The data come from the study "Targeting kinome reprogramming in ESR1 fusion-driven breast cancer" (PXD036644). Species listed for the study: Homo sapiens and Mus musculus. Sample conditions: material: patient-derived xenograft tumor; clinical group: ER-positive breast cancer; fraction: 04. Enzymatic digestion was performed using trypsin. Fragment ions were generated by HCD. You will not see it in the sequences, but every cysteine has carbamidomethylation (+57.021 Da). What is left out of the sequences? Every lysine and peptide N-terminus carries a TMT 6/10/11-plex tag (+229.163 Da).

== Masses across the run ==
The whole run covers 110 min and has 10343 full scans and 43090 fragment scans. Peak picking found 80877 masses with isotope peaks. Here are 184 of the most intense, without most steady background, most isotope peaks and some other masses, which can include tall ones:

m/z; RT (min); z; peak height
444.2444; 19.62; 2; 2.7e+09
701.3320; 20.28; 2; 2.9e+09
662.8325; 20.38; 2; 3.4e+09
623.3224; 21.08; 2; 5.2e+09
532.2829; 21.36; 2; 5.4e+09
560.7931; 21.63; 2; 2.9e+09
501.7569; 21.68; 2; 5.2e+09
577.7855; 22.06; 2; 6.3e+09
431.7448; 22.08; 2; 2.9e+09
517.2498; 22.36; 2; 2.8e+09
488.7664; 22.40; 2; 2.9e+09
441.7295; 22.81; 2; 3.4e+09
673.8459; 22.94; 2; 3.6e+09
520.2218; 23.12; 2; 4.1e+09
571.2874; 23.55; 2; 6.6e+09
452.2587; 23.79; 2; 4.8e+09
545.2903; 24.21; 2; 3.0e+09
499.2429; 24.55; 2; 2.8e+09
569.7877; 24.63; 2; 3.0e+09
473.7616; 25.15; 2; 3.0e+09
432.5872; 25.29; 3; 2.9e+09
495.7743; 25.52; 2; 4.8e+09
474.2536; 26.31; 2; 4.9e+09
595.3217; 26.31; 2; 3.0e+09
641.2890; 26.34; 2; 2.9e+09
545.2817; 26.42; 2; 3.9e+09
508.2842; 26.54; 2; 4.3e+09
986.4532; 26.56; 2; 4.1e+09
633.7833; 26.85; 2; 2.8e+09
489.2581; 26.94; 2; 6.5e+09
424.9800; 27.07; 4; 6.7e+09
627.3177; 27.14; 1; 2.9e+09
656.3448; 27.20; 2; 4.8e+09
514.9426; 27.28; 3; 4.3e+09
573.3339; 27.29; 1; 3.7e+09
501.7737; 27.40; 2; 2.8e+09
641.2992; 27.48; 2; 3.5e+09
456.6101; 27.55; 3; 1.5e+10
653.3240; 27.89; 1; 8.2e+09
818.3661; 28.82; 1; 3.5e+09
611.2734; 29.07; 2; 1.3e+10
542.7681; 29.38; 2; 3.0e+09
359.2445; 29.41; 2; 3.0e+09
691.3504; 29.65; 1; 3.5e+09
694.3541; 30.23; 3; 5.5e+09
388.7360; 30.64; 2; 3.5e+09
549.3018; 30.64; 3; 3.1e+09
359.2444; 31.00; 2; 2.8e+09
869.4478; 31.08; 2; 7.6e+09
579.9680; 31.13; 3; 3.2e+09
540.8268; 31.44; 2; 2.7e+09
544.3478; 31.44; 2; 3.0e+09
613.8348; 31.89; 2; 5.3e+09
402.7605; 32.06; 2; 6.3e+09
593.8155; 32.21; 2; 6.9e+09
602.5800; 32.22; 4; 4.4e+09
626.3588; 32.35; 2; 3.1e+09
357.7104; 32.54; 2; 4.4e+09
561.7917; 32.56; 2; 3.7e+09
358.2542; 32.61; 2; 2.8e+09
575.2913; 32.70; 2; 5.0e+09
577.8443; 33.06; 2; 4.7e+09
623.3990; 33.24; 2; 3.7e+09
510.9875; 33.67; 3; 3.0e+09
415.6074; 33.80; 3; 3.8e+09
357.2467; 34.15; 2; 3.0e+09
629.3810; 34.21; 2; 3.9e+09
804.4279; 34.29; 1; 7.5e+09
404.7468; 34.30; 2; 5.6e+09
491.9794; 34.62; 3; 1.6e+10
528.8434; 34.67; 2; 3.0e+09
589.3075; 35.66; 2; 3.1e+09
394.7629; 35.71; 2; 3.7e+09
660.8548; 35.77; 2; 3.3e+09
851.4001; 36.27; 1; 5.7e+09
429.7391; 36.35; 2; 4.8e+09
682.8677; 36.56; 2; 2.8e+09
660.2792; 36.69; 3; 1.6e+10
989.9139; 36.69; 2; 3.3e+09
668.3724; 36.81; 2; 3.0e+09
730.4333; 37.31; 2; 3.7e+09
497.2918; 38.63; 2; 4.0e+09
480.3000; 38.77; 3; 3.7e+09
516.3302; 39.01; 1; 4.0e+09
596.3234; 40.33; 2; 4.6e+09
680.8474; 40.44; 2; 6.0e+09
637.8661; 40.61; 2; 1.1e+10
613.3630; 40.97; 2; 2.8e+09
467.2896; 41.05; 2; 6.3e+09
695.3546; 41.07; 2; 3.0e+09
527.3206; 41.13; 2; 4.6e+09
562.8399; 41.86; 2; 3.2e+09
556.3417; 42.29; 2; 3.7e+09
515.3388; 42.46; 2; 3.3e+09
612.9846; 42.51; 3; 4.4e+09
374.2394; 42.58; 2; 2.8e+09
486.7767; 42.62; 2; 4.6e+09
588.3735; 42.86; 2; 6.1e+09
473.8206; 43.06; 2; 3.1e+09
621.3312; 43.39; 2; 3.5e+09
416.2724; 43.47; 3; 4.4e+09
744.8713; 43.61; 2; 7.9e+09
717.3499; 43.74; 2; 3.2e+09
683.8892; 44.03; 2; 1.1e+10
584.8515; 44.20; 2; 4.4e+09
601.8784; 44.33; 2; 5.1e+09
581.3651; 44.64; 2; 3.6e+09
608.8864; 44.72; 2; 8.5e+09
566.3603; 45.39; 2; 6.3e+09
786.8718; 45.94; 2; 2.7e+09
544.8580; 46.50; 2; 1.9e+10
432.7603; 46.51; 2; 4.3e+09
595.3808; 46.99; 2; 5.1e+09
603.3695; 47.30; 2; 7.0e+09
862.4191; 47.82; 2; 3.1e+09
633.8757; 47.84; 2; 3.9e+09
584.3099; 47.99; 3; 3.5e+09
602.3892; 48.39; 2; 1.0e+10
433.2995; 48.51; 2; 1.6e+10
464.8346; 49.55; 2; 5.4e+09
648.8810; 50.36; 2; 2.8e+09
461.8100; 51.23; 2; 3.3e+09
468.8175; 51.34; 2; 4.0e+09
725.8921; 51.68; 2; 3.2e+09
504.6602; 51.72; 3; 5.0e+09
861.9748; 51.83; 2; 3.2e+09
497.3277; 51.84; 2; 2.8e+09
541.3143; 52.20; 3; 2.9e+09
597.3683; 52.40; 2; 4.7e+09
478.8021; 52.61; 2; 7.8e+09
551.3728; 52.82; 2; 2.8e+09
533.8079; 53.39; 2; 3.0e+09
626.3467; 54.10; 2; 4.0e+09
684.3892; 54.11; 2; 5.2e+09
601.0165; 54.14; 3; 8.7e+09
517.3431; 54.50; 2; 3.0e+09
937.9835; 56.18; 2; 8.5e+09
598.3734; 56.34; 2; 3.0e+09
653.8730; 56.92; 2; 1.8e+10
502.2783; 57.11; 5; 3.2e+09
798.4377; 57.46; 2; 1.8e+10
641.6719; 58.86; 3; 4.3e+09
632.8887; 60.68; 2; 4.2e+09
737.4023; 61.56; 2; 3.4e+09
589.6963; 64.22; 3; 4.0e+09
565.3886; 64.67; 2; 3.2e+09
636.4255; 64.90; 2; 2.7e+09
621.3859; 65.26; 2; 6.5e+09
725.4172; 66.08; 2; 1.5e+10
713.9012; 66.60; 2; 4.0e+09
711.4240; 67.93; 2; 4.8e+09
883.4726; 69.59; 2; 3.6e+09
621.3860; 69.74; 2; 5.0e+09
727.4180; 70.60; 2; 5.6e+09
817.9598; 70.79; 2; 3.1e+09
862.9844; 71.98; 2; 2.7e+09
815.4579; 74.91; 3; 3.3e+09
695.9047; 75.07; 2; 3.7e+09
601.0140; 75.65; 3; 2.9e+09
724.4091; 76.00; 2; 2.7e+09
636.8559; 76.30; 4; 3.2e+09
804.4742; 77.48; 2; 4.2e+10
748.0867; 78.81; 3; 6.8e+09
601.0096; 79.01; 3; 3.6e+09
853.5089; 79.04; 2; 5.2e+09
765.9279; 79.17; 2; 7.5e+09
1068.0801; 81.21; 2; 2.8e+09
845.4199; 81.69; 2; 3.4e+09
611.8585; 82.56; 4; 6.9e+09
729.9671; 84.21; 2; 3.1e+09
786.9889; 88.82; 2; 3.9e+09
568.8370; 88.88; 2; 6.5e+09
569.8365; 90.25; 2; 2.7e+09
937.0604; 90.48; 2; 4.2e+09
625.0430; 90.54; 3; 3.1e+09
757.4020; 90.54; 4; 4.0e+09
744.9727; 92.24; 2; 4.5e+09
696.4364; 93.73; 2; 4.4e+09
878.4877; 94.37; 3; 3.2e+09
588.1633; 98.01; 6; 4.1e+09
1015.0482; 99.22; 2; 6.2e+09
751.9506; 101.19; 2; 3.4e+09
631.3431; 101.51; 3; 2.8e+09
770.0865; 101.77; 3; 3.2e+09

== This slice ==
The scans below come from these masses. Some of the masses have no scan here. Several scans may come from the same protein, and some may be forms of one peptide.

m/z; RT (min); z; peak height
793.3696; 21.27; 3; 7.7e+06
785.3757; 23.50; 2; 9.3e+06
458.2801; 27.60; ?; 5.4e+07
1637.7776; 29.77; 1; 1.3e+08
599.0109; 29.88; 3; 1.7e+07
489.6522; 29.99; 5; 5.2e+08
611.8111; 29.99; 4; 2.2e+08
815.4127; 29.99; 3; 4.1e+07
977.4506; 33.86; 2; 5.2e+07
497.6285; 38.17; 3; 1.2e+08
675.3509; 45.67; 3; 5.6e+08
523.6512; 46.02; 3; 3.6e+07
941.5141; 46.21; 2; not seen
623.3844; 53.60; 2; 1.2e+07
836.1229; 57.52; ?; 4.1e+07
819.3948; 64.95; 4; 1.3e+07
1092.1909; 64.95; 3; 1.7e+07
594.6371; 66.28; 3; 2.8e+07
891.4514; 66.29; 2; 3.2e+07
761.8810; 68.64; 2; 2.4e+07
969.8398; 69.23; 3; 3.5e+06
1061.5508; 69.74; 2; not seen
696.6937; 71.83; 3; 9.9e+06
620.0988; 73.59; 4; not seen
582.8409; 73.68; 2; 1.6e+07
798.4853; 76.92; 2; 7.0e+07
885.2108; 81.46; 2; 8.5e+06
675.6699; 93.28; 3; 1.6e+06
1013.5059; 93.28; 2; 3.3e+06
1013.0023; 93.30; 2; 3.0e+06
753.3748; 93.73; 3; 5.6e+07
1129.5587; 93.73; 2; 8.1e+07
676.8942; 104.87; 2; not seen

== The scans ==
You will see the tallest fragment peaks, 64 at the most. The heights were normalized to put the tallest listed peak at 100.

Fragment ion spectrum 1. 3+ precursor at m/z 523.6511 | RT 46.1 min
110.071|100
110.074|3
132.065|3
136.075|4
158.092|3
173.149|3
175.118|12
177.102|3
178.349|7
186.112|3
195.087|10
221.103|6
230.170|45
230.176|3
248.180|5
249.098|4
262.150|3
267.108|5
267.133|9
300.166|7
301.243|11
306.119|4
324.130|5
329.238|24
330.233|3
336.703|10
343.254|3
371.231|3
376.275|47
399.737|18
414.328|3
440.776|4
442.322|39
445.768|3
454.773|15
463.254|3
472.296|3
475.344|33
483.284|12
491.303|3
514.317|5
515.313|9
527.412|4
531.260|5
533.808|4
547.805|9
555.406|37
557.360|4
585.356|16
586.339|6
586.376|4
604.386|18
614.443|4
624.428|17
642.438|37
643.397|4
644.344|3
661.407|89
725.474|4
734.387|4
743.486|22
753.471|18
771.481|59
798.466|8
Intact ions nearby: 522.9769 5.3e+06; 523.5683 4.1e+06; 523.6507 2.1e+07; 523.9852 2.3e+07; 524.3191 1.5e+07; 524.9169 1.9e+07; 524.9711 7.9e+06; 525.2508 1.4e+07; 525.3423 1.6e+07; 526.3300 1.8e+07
Matched peaks:
376.28	y1 +K
475.34	y2 +V
604.39	y3 +E
661.41	y4 +G
798.47	y5 +H
399.74	y5 2+
329.24	b1 +V
442.32	b2 +L
555.41	b3 +L
642.44	b4 +S
771.48	b5 +E
454.77	b6 2+ +H
483.28	b7 2+ +G
547.81	b8 2+ +E
586.38	y3-H2O
643.40	y4-H2O
624.43	b4-H2O
753.47	b5-H2O
445.77	b6-H2O 2+
301.24	a1
414.33	a2
527.41	a3
614.44	a4
743.49	a5
195.09	HG internal
249.10	EH-H2O internal
267.11	EH internal
306.12	EHG-H2O internal
324.13	EHG internal
110.07	immonium H
230.17	intact tag
Match: VLLSEHGEVK (prob. 99%)
Protein: Serine/threonine-protein kinase 24 (STK24, Q9Y6E0, Homo sapiens)

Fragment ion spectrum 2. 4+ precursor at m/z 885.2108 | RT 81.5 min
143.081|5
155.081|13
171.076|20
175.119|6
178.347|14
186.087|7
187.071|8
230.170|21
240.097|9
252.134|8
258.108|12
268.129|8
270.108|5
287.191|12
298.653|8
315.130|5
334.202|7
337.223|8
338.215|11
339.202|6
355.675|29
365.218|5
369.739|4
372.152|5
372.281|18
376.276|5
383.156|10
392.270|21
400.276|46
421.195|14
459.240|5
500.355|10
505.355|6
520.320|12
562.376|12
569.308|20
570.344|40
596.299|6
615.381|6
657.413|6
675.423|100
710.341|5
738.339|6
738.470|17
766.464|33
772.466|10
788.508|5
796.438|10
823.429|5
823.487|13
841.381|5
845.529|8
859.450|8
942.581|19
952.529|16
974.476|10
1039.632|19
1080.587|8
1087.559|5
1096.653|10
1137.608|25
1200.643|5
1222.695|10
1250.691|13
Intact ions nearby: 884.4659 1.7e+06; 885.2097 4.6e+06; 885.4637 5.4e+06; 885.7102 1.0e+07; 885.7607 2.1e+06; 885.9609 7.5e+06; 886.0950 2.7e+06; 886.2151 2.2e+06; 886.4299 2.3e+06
Matched peaks: -
Match: unknown

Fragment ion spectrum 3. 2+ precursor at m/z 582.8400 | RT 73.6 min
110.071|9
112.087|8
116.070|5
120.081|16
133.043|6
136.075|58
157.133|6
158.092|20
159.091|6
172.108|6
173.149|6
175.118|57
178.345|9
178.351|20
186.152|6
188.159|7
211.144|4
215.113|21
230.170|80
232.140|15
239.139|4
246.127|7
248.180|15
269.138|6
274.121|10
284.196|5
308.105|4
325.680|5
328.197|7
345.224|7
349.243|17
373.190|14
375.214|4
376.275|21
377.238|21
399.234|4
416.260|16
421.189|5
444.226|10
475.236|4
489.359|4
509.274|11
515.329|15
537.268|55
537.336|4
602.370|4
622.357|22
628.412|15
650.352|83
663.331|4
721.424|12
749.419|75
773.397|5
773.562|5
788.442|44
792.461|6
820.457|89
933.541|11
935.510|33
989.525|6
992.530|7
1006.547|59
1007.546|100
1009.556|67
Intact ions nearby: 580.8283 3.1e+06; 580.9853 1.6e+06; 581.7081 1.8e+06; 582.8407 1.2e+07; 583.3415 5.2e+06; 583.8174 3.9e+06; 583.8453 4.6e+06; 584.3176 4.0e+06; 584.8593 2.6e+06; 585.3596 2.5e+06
Matched peaks:
175.12	y1 +R
232.14	y2 +G
345.22	y3 +I
416.26	y4 +A
515.33	y5 +V
628.41	y6 +L
788.44	y7 +C
377.24	b1 +F
537.27	b2 +C
650.35	b3 +L
749.42	b4 +V
820.46	b5 +A
933.54	b6 +I
158.09	y1-NH3
215.11	y2-NH3
328.20	y3-NH3
399.23	y4-NH3
349.24	a1
509.27	a2
622.36	a3
721.42	a4
792.46	a5
246.13	CL-CO internal
274.12	CL internal
284.20	LVA internal
373.19	CLV internal
444.23	CLVA internal
112.09	immonium R-NH3
120.08	immonium F
133.04	immonium C(cam)
230.17	intact tag
Match: FCLVAIGR (prob. 99%)
Protein: Aryl hydrocarbon receptor nuclear translocator (ARNT, P27540, Homo sapiens)

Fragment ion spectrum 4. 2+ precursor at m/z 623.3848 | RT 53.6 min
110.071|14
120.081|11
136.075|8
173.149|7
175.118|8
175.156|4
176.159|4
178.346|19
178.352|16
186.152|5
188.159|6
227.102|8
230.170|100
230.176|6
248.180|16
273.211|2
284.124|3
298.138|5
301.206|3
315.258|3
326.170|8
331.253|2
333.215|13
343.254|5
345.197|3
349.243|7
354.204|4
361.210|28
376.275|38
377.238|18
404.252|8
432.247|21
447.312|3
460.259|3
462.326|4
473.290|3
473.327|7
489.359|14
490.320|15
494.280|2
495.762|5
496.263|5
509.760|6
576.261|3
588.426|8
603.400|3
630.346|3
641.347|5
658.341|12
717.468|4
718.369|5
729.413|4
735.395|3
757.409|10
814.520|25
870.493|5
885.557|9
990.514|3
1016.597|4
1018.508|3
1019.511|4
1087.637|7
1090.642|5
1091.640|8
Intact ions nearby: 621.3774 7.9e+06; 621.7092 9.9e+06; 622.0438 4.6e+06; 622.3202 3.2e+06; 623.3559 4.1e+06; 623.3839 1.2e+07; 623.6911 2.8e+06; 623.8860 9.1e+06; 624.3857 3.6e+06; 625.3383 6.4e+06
Matched peaks:
376.28	y1 +K
489.36	y2 +I
588.43	y3 +V
717.47	y4 +E
814.52	y5 +P
885.56	y6 +A
361.21	b1 +M
432.25	b2 +A
658.34	b4 +PE
757.41	b5 +V
870.49	b6 +I
333.22	a1
404.25	a2
630.35	a4
729.41	a5
298.14	APE internal
326.17	PEV internal
230.17	intact tag
Match: MAPEVIK (prob. 99%)
Protein: Serine/threonine-protein kinase 24 (STK24, Q9Y6E0, Homo sapiens) (or a close relative)

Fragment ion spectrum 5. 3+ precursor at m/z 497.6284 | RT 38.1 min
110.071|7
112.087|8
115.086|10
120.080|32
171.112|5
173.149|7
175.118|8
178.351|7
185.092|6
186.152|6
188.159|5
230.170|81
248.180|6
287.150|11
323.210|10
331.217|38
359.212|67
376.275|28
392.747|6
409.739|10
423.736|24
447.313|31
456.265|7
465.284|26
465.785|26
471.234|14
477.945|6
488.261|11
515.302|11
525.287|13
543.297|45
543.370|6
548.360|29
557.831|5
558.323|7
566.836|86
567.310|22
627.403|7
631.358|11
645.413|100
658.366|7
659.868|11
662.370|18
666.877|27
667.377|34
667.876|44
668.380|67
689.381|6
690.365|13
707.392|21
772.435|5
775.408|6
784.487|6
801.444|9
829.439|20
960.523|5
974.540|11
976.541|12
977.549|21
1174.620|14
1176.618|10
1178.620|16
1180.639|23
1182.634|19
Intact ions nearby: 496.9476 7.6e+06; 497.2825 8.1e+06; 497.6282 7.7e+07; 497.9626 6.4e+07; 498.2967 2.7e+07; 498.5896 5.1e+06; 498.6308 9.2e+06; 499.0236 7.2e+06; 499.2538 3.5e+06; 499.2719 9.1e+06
Matched peaks:
376.28	y1 +K
447.31	y2 +A
548.36	y3 +T
645.41	y4 +P
323.21	y4 2+
566.84	y8 2+
359.21	b1 +E
456.27	b2 +P
543.30	b3 +S
690.37	b4 +F
423.74	b5 2+ +R
627.40	y4-H2O
784.49	y5-NH3
392.75	y5-NH3 2+
465.79	y6-H2O 2+
557.83	y8-H2O 2+
558.32	y8-NH3 2+
525.29	b3-H2O
829.44	b5-NH3
331.22	a1
515.30	a3
662.37	a4
185.09	PS internal
488.26	PSFR internal
112.09	immonium R-NH3
120.08	immonium F
230.17	intact tag
Match: EPSFRPTAK (prob. 99%)
Protein: Serine/threonine-protein kinase 24 (STK24, Q9Y6E0, Homo sapiens)

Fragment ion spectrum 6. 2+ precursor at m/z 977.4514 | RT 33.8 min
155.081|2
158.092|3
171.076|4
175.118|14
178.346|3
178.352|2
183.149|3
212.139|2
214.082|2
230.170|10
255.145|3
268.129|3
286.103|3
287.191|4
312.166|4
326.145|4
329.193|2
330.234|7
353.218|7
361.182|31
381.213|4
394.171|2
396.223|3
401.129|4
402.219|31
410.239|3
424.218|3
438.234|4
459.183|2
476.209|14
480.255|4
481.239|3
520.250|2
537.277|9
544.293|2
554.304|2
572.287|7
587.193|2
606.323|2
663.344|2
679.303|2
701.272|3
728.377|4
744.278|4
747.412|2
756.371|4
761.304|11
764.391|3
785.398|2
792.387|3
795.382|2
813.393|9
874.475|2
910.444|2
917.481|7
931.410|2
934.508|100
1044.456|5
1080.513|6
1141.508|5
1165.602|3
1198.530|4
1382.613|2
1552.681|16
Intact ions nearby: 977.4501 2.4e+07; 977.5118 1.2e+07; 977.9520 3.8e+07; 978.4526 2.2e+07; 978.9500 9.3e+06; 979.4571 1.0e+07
Matched peaks:
175.12	y1 +R
361.18	y3 +GE
476.21	y4 +D
761.30	y7 +P(+15.99)GD
931.41	y9 +GI
1044.46	y10 +P(+15.99)
1141.51	y11 +P
1198.53	y12 +G
1382.61	y14 +PS
1552.68	y16 +P(+15.99)G
287.19	b1 +G
402.22	b2 +D
572.29	b4 +P(+15.99)G
756.37	b6 +PS
813.39	b7 +G
910.44	b8 +P
1080.51	b10 +P(+15.99)G
158.09	y1-NH3
459.18	y4-NH3
744.28	y7-NH3
795.38	b7-H2O
544.29	a4
728.38	a6
785.40	a7
155.08	GP internal
171.08	P(+15.99)G internal
268.13	P(+15.99)GP internal
286.10	DP(+15.99)G internal
381.21	PP(+15.99)GI internal
401.13	P(+15.99)GDD internal
587.19	P(+15.99)GDDGE internal
230.17	intact tag
Match: GDP(+15.99)GPSGPP(+15.99)GIP(+15.99)GDDGER (prob. 75%)
Protein: Collagen alpha-1(V) chain (Col5a1, O88207, Mus musculus), if the peptide is right

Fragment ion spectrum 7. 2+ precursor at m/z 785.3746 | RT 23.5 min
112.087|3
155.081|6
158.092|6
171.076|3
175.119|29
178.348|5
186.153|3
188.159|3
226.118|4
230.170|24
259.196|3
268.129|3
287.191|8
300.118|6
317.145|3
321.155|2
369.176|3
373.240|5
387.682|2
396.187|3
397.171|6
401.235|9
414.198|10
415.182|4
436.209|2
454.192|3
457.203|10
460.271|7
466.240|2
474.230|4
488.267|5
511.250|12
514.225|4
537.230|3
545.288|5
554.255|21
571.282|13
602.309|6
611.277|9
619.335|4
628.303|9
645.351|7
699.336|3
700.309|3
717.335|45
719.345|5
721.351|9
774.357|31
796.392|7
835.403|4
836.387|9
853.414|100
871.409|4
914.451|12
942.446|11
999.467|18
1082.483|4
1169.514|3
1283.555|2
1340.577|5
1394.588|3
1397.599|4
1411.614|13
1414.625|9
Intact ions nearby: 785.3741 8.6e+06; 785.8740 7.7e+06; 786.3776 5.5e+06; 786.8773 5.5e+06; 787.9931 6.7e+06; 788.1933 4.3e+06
Matched peaks:
175.12	y1 +R
474.23	y4 +P(+15.99)GE
571.28	y5 +P
628.30	y6 +G
699.34	y7 +A
796.39	y8 +P
853.41	y9 +G
1082.48	y12 +GGD
1169.51	y13 +S
1283.56	y14 +N
287.19	b1 +G
401.24	b2 +N
488.27	b3 +S
545.29	b4 +G
602.31	b5 +G
717.34	b6 +D
774.36	b7 +G
871.41	b8 +P
942.45	b9 +A
999.47	b10 +G
158.09	y1-NH3
457.20	y4-NH3
554.26	y5-NH3
611.28	y6-NH3
835.40	y9-H2O
836.39	y9-NH3
700.31	b6-NH3
259.20	a1
373.24	a2
460.27	a3
914.45	a9
155.08	GP internal
171.08	P(+15.99)G internal
226.12	GPA internal
268.13	GPP(+15.99) internal
300.12	P(+15.99)GE internal
397.17	PP(+15.99)GE internal
112.09	immonium R-NH3
230.17	intact tag
Match: GNSGGDGPAGPP(+15.99)GER (prob. 70%)
Protein: Collagen alpha-1(V) chain (Col5a1, O88207, Mus musculus), if the peptide is right

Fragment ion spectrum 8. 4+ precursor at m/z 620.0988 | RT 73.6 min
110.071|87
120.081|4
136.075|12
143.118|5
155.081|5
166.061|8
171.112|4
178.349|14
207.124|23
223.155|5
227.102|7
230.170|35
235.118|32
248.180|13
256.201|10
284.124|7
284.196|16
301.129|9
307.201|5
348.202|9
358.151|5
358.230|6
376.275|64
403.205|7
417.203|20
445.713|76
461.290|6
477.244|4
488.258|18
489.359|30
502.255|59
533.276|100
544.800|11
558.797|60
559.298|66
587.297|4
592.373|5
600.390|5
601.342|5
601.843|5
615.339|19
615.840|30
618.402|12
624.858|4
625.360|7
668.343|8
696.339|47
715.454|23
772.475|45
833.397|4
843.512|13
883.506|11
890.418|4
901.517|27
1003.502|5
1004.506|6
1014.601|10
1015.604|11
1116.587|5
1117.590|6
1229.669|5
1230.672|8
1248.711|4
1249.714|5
Matched peaks:
376.28	y1 +K
489.36	y2 +I
618.40	y3 +E
715.45	y4 +P
358.23	y4 2+
772.48	y5 +G
901.52	y6 +E
1014.60	y7 +I
1248.71	y9 +PH
624.86	y9 2+
533.28	b3 +STD
696.34	b4 +Y
833.40	b5 +H
417.20	b5 2+
890.42	b6 +G
445.71	b6 2+
1003.50	b7 +L
502.26	b7 2+
1116.59	b8 +L
558.80	b8 2+
1229.67	b9 +L
615.34	b9 2+
600.39	y3-H2O
883.51	y6-H2O
668.34	a4
615.84	p-NH3 4+
143.12	GL-CO internal
155.08	GP internal
171.11	GL internal
207.12	PH-CO internal
227.10	PE internal
235.12	PH internal
284.12	EGP internal
284.20	GLL internal
301.13	YH internal
348.20	LPH internal
358.15	YHG internal
477.24	PHIE internal
110.07	immonium H
136.08	immonium Y
230.17	intact tag
559.30	b8 2+ M+1
1004.51	b7 M+1
1015.60	y7 M+1
1117.59	b8 M+1
1249.71	y9 M+1
Match: STDYHGLLLPHIEGPEIK (prob. 99%)
Protein: Myotubularin-related protein 12 (MTMR12, Q9C0I1, Homo sapiens)

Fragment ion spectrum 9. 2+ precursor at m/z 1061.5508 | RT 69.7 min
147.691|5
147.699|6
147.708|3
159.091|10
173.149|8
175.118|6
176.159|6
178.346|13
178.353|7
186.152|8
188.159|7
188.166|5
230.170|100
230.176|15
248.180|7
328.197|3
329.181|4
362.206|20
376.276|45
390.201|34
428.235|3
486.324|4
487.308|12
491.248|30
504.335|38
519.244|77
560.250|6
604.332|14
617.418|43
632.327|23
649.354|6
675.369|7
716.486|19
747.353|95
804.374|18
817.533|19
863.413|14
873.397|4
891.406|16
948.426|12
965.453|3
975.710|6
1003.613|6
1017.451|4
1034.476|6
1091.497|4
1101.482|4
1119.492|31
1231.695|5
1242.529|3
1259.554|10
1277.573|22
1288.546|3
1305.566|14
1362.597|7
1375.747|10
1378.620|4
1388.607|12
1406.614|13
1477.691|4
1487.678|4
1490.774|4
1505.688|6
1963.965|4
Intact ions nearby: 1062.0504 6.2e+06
Matched peaks:
376.28	y1 +K
504.34	y2 +Q
617.42	y3 +L
716.49	y4 +V
817.53	y5 +T
1003.61	y6 +W
1231.70	y9 +GNG
1375.75	y11 +GS
1490.77	y12 +D
390.20	b1 +C
519.24	b2 +E
632.33	b3 +I
747.35	b4 +D
804.37	b5 +G
891.41	b6 +S
948.43	b7 +G
1119.49	b9 +NG
1305.57	b10 +W
1406.61	b11 +T
1505.69	b12 +V
486.32	y2-H2O
487.31	y2-NH3
873.40	b6-H2O
1101.48	b9-H2O
1288.55	b10-NH3
1388.61	b11-H2O
1487.68	b12-H2O
362.21	a1
491.25	a2
604.33	a3
863.41	a6
1091.50	a9
1277.57	a10
1378.62	a11
1477.69	a12
159.09	immonium W
230.17	intact tag
Match: CEIDGSGNGWTVLQK (prob. 99%)
Protein: Fibrinogen gamma chain (Fgg, Q8VCM7, Mus musculus)

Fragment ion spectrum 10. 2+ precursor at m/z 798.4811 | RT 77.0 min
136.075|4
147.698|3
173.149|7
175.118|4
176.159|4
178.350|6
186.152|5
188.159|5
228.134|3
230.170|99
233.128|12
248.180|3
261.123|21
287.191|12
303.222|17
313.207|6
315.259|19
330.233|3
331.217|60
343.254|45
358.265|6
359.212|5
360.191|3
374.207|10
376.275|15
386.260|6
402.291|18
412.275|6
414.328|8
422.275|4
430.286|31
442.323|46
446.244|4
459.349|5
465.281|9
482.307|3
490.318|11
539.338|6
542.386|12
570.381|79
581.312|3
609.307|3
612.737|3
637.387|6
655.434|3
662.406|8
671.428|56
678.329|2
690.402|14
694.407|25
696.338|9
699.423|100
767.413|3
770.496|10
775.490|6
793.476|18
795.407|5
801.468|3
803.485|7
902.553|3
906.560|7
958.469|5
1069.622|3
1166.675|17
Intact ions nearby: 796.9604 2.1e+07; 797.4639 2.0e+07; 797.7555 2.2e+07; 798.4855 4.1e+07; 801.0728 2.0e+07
Matched peaks:
376.28	y1 +K
490.32	y2 +N
637.39	y3 +F
694.41	y4 +G
793.48	y5 +V
906.56	y6 +I
1069.62	y7 +Y
1166.68	y8 +P
331.22	b1 +T
430.29	b2 +V
690.40	b4 +PY
803.49	b5 +I
902.55	b6 +V
358.27	y1-H2O
412.28	b2-H2O
303.22	a1
402.29	a2
662.41	a4
775.49	a5
360.19	VPY internal
374.21	PYI internal
136.08	immonium Y
230.17	intact tag
Match: TVPYIVGFNK (prob. 99%)
Protein: Carboxylesterase 1C (Ces1c, P23953, Mus musculus)

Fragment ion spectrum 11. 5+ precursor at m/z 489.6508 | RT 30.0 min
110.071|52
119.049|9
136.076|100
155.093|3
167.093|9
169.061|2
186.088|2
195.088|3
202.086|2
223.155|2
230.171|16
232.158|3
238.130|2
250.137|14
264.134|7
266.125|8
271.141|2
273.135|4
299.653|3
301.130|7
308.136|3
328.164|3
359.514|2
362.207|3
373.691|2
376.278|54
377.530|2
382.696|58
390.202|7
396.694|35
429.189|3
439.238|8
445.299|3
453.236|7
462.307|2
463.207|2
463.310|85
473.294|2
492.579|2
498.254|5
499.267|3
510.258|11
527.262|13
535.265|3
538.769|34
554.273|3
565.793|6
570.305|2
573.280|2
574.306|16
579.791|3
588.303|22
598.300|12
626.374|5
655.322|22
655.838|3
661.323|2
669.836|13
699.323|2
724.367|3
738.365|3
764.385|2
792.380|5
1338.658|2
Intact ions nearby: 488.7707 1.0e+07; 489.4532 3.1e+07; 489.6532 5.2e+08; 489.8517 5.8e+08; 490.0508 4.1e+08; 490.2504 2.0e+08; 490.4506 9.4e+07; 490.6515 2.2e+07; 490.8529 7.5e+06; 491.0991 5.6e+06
Matched peaks:
376.28	y1 +K
463.31	y2 +S
232.16	y2 2+
626.37	y3 +Y
390.20	b1 +C
527.26	b2 +H
264.13	b2 2+
598.30	b3 +A
299.65	b3 2+
655.32	b4 +G
328.16	b4 2+
792.38	b5 +H
396.69	b5 2+
453.24	b6 2+ +L
510.26	b7 2+ +N
538.77	b8 2+ +G
359.51	b8 3+
588.30	b9 2+ +V
1338.66	b10 +Y
669.84	b10 2+
738.37	b11 2+ +H
492.58	b11 3+
535.27	b12 3+ +Q
554.27	b13 3+ +G
573.28	b14 3+ +G
661.32	b16 3+ +TY
445.30	y2-H2O
223.16	y2-H2O 2+
579.79	b9-NH3 2+
362.21	a1
499.27	a2
570.31	a3
764.39	a5
167.09	GH-CO internal
186.09	QG internal
195.09	GH internal
238.13	HQ-CO internal
266.13	HQ internal
271.14	NGV internal
273.14	YH-CO internal
301.13	YH internal
429.19	YHQ internal
110.07	immonium H
136.08	immonium Y
230.17	intact tag
Match: CHAGHLNGVYHQGGTYSK (prob. 99%)
Protein: Fibrinogen gamma chain (Fgg, Q8VCM7, Mus musculus)

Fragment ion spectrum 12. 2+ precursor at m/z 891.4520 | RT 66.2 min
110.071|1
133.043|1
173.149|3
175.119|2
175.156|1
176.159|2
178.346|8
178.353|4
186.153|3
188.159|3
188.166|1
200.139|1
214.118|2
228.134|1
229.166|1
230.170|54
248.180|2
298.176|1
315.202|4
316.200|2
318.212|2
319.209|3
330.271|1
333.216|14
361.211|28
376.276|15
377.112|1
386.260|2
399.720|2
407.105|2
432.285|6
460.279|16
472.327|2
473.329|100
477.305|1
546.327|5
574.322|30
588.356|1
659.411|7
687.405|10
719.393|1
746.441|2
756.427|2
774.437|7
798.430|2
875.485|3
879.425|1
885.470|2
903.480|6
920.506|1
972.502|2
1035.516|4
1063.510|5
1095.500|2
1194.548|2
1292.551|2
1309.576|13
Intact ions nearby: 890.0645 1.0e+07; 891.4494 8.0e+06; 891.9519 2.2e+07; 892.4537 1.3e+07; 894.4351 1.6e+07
Matched peaks:
376.28	y1 +K
473.33	y2 +P
588.36	y3 +D
719.39	y4 +M
879.43	y5 +C
1095.50	y7 +SE
361.21	b1 +M
460.28	b2 +V
574.32	b3 +N
687.41	b4 +L
774.44	b5 +S
903.48	b6 +E
1063.51	b7 +C
1194.55	b8 +M
1309.58	b9 +D
756.43	b5-H2O
885.47	b6-H2O
1292.55	b9-NH3
333.22	a1
432.29	a2
546.33	a3
659.41	a4
746.44	a5
875.49	a6
1035.52	a7
200.14	NL-CO internal
214.12	VN internal
228.13	NL internal
377.11	SEC internal
407.11	CMD internal
133.04	immonium C(cam)
230.17	intact tag
Match: MVNLSECMDPK (prob. 99%)
Protein: Ubiquitin-like modifier-activating enzyme ATG7 (ATG7, O95352, Homo sapiens)

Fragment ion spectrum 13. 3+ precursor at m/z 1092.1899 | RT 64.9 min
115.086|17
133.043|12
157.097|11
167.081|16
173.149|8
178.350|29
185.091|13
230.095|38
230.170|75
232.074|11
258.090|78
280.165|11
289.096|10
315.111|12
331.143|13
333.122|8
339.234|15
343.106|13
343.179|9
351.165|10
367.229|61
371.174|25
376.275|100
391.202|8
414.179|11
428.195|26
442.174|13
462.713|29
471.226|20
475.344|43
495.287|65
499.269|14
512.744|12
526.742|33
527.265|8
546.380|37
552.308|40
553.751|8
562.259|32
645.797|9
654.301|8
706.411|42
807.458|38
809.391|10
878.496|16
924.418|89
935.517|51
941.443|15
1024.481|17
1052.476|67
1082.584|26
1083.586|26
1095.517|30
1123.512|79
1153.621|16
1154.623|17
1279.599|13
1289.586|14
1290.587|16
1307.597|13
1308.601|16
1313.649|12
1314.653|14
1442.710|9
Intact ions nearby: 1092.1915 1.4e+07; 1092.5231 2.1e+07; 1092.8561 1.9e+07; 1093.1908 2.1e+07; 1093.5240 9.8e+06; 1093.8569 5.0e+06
Matched peaks:
376.28	y1 +K
475.34	y2 +V
546.38	y3 +A
706.41	y4 +C
807.46	y5 +T
878.50	y6 +A
935.52	y7 +G
1082.58	y8 +F
1153.62	y9 +A
1313.65	y10 +C
367.23	b1 +H
495.29	b2 +Q
552.31	b3 +G
809.39	b5 +PC
924.42	b6 +D
462.71	b6 2+
1052.48	b7 +Q
526.74	b7 2+
1123.51	b8 +A
562.26	b8 2+
1307.60	b10 +PS
654.30	b10 2+
553.75	b8-NH3 2+
1289.59	b10-H2O
339.23	a1
1024.48	a7
1095.52	a8
1279.60	a10
157.10	GV internal
167.08	PS-H2O internal
185.09	PS internal
230.10	PC-CO internal
232.07	CA internal
258.09	PC internal
289.10	QC internal
315.11	GPC internal
331.14	CLG internal
333.12	ATC internal
371.17	PCL internal
428.20	PCLG internal
442.17	PSPC internal
527.27	PCLGV internal
133.04	immonium C(cam)
230.17	intact tag
1083.59	y8 M+1
1154.62	y9 M+1
1290.59	b10-H2O M+1
1308.60	b10 M+1
1314.65	y10 M+1
Match: HQGPCDQAPSPCLGVQCAFGATCAVK (prob. 99%)
Protein: Agrin (AGRN, O00468, Homo sapiens)

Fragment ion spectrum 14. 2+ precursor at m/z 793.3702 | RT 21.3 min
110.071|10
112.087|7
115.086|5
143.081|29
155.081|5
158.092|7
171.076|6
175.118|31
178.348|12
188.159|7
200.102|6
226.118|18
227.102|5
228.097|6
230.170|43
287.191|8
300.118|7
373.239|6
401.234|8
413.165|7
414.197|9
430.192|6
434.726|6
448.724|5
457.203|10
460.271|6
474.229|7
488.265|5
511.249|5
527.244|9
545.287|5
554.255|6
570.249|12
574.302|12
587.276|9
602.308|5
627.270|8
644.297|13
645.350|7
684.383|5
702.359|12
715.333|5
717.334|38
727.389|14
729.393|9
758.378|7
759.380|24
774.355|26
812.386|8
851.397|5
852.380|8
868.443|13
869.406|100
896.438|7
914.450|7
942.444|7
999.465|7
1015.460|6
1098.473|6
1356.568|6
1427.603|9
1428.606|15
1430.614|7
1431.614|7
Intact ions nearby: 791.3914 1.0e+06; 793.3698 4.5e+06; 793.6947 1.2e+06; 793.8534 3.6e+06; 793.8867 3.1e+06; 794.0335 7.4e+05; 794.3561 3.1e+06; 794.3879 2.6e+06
Matched peaks:
175.12	y1 +R
474.23	y4 +P(+15.99)GE
587.28	y5 +P(+15.99)
644.30	y6 +G
715.33	y7 +A
812.39	y8 +P
869.41	y9 +G
1098.47	y12 +GGD
287.19	b1 +G
401.23	b2 +N
488.27	b3 +S
545.29	b4 +G
602.31	b5 +G
717.33	b6 +D
774.36	b7 +G
942.44	b9 +PA
999.47	b10 +G
158.09	y1-NH3
457.20	y4-NH3
570.25	y5-NH3
627.27	y6-NH3
851.40	y9-H2O
852.38	y9-NH3
373.24	a2
460.27	a3
914.45	a9
143.08	GP(+15.99)-CO internal
155.08	GP internal
171.08	GP(+15.99) internal
226.12	GPA internal
227.10	P(+15.99)P(+15.99) internal
300.12	P(+15.99)GE internal
413.17	P(+15.99)P(+15.99)GE internal
112.09	immonium R-NH3
230.17	intact tag
Match: GNSGGDGPAGP(+15.99)P(+15.99)GER (prob. 75%)
Protein: Collagen alpha-1(V) chain (Col5a1, O88207, Mus musculus), if the peptide is right

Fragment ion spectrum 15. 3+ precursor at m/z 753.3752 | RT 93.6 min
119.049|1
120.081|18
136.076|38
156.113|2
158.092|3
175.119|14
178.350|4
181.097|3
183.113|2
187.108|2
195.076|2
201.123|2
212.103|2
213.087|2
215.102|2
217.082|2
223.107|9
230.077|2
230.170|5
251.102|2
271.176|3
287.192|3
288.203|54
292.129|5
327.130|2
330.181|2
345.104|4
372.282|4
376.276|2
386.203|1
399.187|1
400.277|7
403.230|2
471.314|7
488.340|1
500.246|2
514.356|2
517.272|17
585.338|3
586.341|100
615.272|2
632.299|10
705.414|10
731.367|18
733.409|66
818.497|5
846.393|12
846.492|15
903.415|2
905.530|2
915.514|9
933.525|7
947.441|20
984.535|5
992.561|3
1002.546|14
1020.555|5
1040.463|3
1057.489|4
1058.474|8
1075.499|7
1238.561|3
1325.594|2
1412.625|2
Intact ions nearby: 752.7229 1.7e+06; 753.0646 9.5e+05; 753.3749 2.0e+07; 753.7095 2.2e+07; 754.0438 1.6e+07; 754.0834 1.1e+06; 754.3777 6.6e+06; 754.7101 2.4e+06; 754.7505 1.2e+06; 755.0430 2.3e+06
Matched peaks:
175.12	y1 +R
288.20	y2 +L
403.23	y3 +D
517.27	y4 +N
632.30	y5 +D
731.37	y6 +V
846.39	y7 +D
947.44	y8 +T
1075.50	y9 +Q
1238.56	y10 +Y
1325.59	y11 +S
1412.63	y12 +S
287.19	b1 +G
400.28	b2 +I
471.31	b3 +A
586.34	b4 +D
733.41	b5 +F
846.49	b6 +L
933.53	b7 +S
1020.56	b8 +S
158.09	y1-NH3
271.18	y2-NH3
386.20	y3-NH3
500.25	y4-NH3
615.27	y5-NH3
1057.49	y9-H2O
1058.47	y9-NH3
915.51	b7-H2O
1002.55	b8-H2O
372.28	a2
705.41	a5
818.50	a6
905.53	a7
992.56	a8
183.11	LS-H2O internal
187.11	DV-CO internal
201.12	LS internal
215.10	DV internal
217.08	TD internal
223.11	SY-CO internal
230.08	DN internal
251.10	SY internal
292.13	YQ internal
345.10	DND internal
120.08	immonium F
136.08	immonium Y
230.17	intact tag
Match: GIADFLSSYQTDVDNDLR (prob. 99%)
Protein: Fibrinogen gamma chain (Fgg, Q8VCM7, Mus musculus)

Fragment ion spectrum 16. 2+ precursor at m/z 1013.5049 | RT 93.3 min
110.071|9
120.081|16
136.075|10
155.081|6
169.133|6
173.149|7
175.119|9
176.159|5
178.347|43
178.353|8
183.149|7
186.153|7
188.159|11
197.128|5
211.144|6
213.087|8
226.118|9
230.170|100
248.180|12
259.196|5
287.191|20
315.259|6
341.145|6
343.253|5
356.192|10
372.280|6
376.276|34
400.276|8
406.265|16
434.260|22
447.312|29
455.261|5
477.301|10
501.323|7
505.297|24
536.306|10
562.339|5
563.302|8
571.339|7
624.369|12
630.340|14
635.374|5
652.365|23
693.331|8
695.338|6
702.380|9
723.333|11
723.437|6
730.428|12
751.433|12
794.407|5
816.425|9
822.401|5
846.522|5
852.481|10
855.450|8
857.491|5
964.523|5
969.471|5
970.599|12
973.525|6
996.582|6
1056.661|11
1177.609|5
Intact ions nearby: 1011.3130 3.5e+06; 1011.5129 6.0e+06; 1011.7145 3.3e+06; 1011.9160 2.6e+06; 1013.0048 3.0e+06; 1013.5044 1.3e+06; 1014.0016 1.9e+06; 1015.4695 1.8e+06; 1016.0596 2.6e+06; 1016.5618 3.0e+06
Matched peaks:
376.28	y1 +K
536.31	y2 +C
635.37	y3 +V
287.19	b1 +G
434.26	b2 +F
563.30	b3 +E
723.33	b4 +C
822.40	b5 +V
969.47	b6 +F
259.20	a1
406.27	a2
695.34	a4
794.41	a5
120.08	immonium F
230.17	intact tag
Match: GFECVFCNFVCK as its M+1 isotope (prob. 90%)
Protein: Zinc finger protein 827 (ZNF827, Q17R98, Homo sapiens)

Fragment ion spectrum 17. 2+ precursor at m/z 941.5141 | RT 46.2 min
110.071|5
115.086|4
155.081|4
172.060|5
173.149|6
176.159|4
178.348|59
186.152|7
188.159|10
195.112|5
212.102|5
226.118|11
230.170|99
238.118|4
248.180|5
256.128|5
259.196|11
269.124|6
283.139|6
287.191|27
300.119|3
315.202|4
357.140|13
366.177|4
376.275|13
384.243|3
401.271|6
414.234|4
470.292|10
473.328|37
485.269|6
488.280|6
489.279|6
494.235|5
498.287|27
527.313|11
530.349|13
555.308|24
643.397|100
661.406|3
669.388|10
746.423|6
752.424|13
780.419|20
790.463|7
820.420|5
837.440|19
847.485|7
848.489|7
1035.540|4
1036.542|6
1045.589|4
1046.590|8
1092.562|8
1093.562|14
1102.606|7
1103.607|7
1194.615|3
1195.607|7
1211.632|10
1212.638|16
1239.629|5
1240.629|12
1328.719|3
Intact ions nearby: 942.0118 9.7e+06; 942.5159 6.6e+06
Matched peaks:
376.28	y1 +K
473.33	y2 +P
530.35	y3 +G
643.40	y4 +P(+15.99)
790.46	y5 +F
847.49	y6 +G
1045.59	y8 +PT
1102.61	y9 +G
287.19	b1 +G
384.24	b2 +P
498.29	b3 +N
555.31	b4 +G
780.42	b6 +PQ
837.44	b7 +G
1035.54	b9 +PT
1092.56	b10 +G
1239.63	b11 +F
820.42	b7-NH3
259.20	a1
470.29	a3
527.31	a4
752.42	a6
1211.63	a11
155.08	GP internal
212.10	PN internal
226.12	PQ internal
238.12	GPT-H2O internal
256.13	GPT internal
269.12	PNG internal
283.14	GPQ internal
366.18	PNGP internal
494.24	PNGPQ internal
230.17	intact tag
848.49	y6 M+1
1103.61	y9 M+1
Match: GPNGPQGPTGFP(+15.99)GPK (prob. 90%)
Protein: Collagen alpha-1(V) chain (Col5a1, O88207, Mus musculus)

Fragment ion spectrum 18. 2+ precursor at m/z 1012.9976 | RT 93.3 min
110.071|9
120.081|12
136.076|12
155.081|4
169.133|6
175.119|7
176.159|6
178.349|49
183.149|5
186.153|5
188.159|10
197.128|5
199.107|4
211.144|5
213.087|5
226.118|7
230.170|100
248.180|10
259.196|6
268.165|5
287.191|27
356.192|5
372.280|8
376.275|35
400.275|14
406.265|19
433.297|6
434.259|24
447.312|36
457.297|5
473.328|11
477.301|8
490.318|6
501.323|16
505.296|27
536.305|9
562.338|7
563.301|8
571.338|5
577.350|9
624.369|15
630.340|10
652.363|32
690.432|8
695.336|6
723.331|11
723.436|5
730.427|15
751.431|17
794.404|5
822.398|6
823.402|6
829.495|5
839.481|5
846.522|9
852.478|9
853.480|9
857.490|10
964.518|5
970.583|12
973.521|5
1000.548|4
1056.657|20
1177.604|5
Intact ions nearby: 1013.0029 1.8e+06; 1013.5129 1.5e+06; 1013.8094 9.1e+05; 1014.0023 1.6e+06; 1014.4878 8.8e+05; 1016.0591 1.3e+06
Matched peaks:
376.28	y1 +K
536.31	y2 +C
287.19	b1 +G
434.26	b2 +F
563.30	b3 +E
723.33	b4 +C
822.40	b5 +V
259.20	a1
406.27	a2
695.34	a4
794.40	a5
120.08	immonium F
230.17	intact tag
823.40	b5 M+1
Match: GFECVFCNFVCK (prob. 90%)
Protein: Zinc finger protein 827 (ZNF827, Q17R98, Homo sapiens)

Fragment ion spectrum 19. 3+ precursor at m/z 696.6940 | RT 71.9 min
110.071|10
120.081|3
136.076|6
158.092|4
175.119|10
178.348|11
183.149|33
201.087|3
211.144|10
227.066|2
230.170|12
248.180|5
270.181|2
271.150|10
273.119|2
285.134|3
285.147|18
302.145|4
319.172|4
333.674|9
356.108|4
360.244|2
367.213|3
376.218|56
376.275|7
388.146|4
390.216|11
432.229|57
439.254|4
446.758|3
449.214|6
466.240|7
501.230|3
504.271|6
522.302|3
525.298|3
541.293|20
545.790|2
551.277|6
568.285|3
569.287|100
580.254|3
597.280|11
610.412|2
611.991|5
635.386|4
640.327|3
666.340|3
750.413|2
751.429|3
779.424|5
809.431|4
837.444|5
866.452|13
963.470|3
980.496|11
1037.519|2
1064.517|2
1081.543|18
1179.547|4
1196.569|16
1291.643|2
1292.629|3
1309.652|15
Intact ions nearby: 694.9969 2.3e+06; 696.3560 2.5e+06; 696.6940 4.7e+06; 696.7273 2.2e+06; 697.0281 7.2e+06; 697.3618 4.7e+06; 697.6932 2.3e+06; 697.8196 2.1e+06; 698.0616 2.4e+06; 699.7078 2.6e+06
Matched peaks:
175.12	y1 +R
319.17	y3 +GS
466.24	y4 +F
597.28	y5 +M
809.43	y7 +IV
866.45	y8 +G
980.50	y9 +N
1081.54	y10 +T
1196.57	y11 +D
1309.65	y12 +I
432.23	b2 +SD
569.29	b3 +H
285.15	b3 2+
666.34	b4 +P
333.67	b4 2+
779.42	b5 +I
390.22	b5 2+
446.76	b6 2+ +I
504.27	b7 2+ +D
640.33	b10 2+ +TNG
158.09	y1-NH3
302.15	y3-NH3
449.21	y4-NH3
580.25	y5-NH3
963.47	y9-NH3
1064.52	y10-NH3
1179.55	y11-NH3
1291.64	y12-H2O
1292.63	y12-NH3
551.28	b3-H2O
545.79	b8-H2O 2+
541.29	a3
751.43	a5
183.15	PI-CO internal
211.14	PI internal
270.18	GIV internal
273.12	TNG internal
388.15	DTNG internal
439.25	PIID internal
110.07	immonium H
120.08	immonium F
230.17	intact tag
Match: SDHPIIDTNGIVMFGSR (prob. 99%)
Protein: Collagen alpha-1(V) chain (Col5a1, O88207, Mus musculus)

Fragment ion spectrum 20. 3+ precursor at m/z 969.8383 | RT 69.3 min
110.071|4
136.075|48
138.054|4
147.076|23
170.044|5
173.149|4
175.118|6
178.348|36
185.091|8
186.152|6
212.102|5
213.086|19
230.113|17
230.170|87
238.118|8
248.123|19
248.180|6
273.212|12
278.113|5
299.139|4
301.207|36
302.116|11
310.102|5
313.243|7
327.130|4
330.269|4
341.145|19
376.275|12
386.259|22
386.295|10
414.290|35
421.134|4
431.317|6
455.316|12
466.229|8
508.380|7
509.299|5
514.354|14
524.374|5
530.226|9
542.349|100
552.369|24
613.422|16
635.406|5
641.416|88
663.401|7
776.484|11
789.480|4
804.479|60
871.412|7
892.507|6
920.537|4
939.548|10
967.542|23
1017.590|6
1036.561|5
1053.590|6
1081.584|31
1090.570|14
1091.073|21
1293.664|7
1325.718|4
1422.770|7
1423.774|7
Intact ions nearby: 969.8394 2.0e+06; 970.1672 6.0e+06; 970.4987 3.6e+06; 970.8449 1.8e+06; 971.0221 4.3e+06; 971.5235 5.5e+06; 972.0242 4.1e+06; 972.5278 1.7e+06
Matched peaks:
147.08	y1 +Q
248.12	y2 +T
301.21	b1 +A
414.29	b2 +I
542.35	b3 +Q
641.42	b4 +V
804.48	b5 +Y
967.54	b6 +Y
1081.58	b7 +N
1293.66	b9 +PD
230.11	y2-H2O
273.21	a1
386.30	a2
514.35	a3
613.42	a4
776.48	a5
939.55	a6
1053.59	a7
185.09	PD-CO internal
212.10	NP internal
213.09	PD internal
278.11	YN internal
302.12	P(+15.99)GM internal
327.13	NPD internal
341.15	PDQ internal
455.32	PK internal
530.23	P(+15.99)GMID internal
552.37	PPK internal
892.51	PDQPPK internal
136.08	immonium Y
230.17	intact tag
Match: AIQVYYNPDQPPKP(+15.99)GMIDSATQ (prob. 65%); else AIQVYYNPDQPPKPGM(+15.99)IDSATQ (prob. 15%)
Positional isomers that this scan does not fully resolve.
Protein: Fibrinogen gamma chain (Fgg, Q8VCM7, Mus musculus), if the peptide is right

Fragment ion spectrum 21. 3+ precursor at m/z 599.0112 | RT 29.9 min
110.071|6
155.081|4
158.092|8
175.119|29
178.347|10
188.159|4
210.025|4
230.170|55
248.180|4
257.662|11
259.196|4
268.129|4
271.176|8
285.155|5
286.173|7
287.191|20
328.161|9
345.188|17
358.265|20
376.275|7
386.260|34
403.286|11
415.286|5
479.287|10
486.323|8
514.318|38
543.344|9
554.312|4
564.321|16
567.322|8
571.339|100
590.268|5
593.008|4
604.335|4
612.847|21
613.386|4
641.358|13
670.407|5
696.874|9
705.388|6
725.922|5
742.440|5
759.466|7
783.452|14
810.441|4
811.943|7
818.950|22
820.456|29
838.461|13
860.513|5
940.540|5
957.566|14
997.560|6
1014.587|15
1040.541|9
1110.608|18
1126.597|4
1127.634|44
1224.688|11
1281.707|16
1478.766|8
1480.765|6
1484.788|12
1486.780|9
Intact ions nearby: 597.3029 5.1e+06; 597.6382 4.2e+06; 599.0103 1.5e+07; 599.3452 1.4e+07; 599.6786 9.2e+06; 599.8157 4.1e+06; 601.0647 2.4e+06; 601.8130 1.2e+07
Matched peaks:
175.12	y1 +R
345.19	y3 +P(+15.99)G
759.47	y5 +GK
860.51	y6 +T
957.57	y7 +P
479.29	y7 2+
1014.59	y8 +G
1127.63	y9 +P(+15.99)
564.32	y9 2+
1224.69	y10 +P
612.85	y10 2+
1281.71	y11 +G
641.36	y11 2+
705.39	y12 2+ +Q
287.19	b1 +G
386.26	b2 +V
514.32	b3 +Q
571.34	b4 +G
838.46	b7 +PP(+15.99)G
725.92	b11 2+
158.09	y1-NH3
328.16	y3-NH3
742.44	y5-NH3
940.54	y7-NH3
997.56	y8-NH3
1110.61	y9-NH3
604.34	y10-NH3 2+
696.87	y12-NH3 2+
554.31	b4-NH3
820.46	b7-H2O
259.20	a1
358.27	a2
486.32	a3
543.34	a4
593.01	p-H2O 3+
155.08	GP internal
268.13	GPP(+15.99) internal
285.16	VQG internal
415.29	GK internal
613.39	PTGK internal
783.45	P(+15.99)GPTGK internal
230.17	intact tag
Match: GVQGPP(+15.99)GPTGKP(+15.99)GR (prob. 75%)
Protein: Collagen alpha-1(V) chain (Col5a1, O88207, Mus musculus), if the peptide is right

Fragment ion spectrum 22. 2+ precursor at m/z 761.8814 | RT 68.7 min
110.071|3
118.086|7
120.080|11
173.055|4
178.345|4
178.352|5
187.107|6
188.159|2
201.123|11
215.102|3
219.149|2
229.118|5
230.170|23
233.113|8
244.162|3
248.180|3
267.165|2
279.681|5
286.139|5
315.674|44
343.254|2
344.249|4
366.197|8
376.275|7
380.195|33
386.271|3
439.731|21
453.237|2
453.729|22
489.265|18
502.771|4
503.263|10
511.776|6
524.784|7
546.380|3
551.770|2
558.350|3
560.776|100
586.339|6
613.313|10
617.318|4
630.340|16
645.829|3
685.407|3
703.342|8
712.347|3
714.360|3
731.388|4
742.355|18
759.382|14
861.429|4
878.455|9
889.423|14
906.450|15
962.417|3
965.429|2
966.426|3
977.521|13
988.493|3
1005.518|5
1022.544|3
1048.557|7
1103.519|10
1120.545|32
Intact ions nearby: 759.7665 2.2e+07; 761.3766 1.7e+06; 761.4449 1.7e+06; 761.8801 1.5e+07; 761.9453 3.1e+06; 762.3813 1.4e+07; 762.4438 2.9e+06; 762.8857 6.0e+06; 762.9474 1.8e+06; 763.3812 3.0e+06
Matched peaks:
118.09	y1 +V
233.11	y2 +D
617.32	y6
386.27	b1 +R
630.34	b3 +ED
759.38	b4 +E
906.45	b5 +F
453.73	b5 2+
1005.52	b6 +V
503.26	b6 2+
1120.55	b7 +D
560.78	b7 2+
645.83	b9 2+ +LG
703.34	b10 2+ +D
215.10	y2-H2O
613.31	b3-NH3
742.36	b4-NH3
889.42	b5-NH3
988.49	b6-NH3
1103.52	b7-NH3
551.77	b7-H2O 2+
731.39	a4
878.46	a5
977.52	a6
173.06	GD internal
201.12	DL-CO internal
229.12	DL internal
286.14	DLG internal
120.08	immonium F
230.17	intact tag
Match: REDEFVDLGDV (prob. 99%)
Protein: Myotubularin-related protein 12 (MTMR12, Q9C0I1, Homo sapiens)

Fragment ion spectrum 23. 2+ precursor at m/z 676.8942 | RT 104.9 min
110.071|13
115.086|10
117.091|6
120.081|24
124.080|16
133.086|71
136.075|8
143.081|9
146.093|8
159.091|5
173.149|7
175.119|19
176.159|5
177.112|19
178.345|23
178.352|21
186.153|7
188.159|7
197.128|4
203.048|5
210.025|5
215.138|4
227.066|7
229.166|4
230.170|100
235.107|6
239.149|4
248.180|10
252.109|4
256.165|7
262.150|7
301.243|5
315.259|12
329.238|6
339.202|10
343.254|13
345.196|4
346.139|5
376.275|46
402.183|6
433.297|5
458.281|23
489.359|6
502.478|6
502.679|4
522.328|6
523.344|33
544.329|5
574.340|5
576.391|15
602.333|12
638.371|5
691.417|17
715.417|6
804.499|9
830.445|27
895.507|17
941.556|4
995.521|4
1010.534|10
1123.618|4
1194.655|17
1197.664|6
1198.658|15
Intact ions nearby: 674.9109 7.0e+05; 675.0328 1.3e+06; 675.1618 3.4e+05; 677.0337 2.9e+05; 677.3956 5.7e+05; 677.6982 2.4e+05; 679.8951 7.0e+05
Matched peaks:
376.28	y1 +K
523.34	y2 +F
638.37	y3 +D
895.51	y6 +GSL
1010.53	y7 +D
343.25	b1 +I
458.28	b2 +D
602.33	b4 +GS
715.42	b5 +L
830.45	b6 +D
315.26	a1
574.34	a4
120.08	immonium F
230.17	intact tag
Match: IDGSLDFK (prob. 99%)
Protein: Fibrinogen gamma chain (Fgg, Q8VCM7, Mus musculus)

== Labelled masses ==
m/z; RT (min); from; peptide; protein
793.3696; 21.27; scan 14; GNSGGDGPAGP(+15.99)P(+15.99)GER (uncertain); Col5a1, if the peptide is right
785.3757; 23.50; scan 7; GNSGGDGPAGPP(+15.99)GER (uncertain); Col5a1, if the peptide is right
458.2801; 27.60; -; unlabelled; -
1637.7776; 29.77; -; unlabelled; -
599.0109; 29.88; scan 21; GVQGPP(+15.99)GPTGKP(+15.99)GR (uncertain); Col5a1, if the peptide is right
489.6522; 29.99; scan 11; CHAGHLNGVYHQGGTYSK; Fgg
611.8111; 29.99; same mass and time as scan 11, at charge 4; CHAGHLNGVYHQGGTYSK; Fgg
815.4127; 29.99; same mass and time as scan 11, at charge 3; CHAGHLNGVYHQGGTYSK; Fgg
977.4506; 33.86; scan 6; GDP(+15.99)GPSGPP(+15.99)GIP(+15.99)GDDGER (uncertain); Col5a1, if the peptide is right
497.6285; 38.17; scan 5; EPSFRPTAK; STK24
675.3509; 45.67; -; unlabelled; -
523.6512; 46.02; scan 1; VLLSEHGEVK; STK24
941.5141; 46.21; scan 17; GPNGPQGPTGFP(+15.99)GPK; Col5a1
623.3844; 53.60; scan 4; MAPEVIK; STK24 (or a close relative)
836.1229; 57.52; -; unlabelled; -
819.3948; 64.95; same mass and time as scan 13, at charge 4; HQGPCDQAPSPCLGVQCAFGATCAVK; AGRN
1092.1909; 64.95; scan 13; HQGPCDQAPSPCLGVQCAFGATCAVK; AGRN
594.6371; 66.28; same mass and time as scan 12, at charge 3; MVNLSECMDPK; ATG7
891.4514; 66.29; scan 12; MVNLSECMDPK; ATG7
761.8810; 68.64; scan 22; REDEFVDLGDV; MTMR12
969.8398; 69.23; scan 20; AIQVYYNPDQPPKP(+15.99)GMIDSATQ (uncertain); Fgg, if the peptide is right
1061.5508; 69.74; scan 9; CEIDGSGNGWTVLQK; Fgg
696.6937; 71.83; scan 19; SDHPIIDTNGIVMFGSR; Col5a1
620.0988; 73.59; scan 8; STDYHGLLLPHIEGPEIK; MTMR12
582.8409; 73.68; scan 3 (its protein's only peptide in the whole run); FCLVAIGR; ARNT (rests on one peptide)
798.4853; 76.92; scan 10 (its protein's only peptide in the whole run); TVPYIVGFNK; Ces1c (rests on one peptide)
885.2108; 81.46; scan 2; unlabelled; -
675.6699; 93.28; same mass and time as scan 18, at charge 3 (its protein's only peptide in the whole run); GFECVFCNFVCK; ZNF827 (rests on one peptide)
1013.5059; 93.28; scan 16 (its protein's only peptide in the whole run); GFECVFCNFVCK as its M+1 isotope; ZNF827 (rests on one peptide)
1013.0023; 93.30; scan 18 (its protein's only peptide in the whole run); GFECVFCNFVCK; ZNF827 (rests on one peptide)
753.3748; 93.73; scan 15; GIADFLSSYQTDVDNDLR; Fgg
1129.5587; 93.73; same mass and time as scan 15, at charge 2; GIADFLSSYQTDVDNDLR; Fgg
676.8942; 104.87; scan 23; IDGSLDFK; Fgg

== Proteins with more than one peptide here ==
- Scans 1, 4 and 5: 3 peptides of Serine/threonine-protein kinase 24 (STK24, Q9Y6E0, Homo sapiens). These scans cover residues 162-171, 198-204 and 270-278 of its 443 residues. 1 of the peptides could also come from a close relative.
- Scans 8 and 22: 2 peptides of Myotubularin-related protein 12 (MTMR12, Q9C0I1, Homo sapiens). These scans cover residues 620-637 and 737-747 of its 747 residues.
- Scans 9, 11, 15 and 23: 4 peptides of Fibrinogen gamma chain (Fgg, Q8VCM7, Mus musculus). These scans cover residues 49-66, 207-221, 223-230 and 364-381 of its 436 residues. Scan 20 may belong here too.
- Scans 17 and 19: 2 peptides of Collagen alpha-1(V) chain (Col5a1, O88207, Mus musculus). These scans cover residues 194-210 and 949-963 of its 1838 residues. Scans 6, 7, 14 and 21 may belong here too.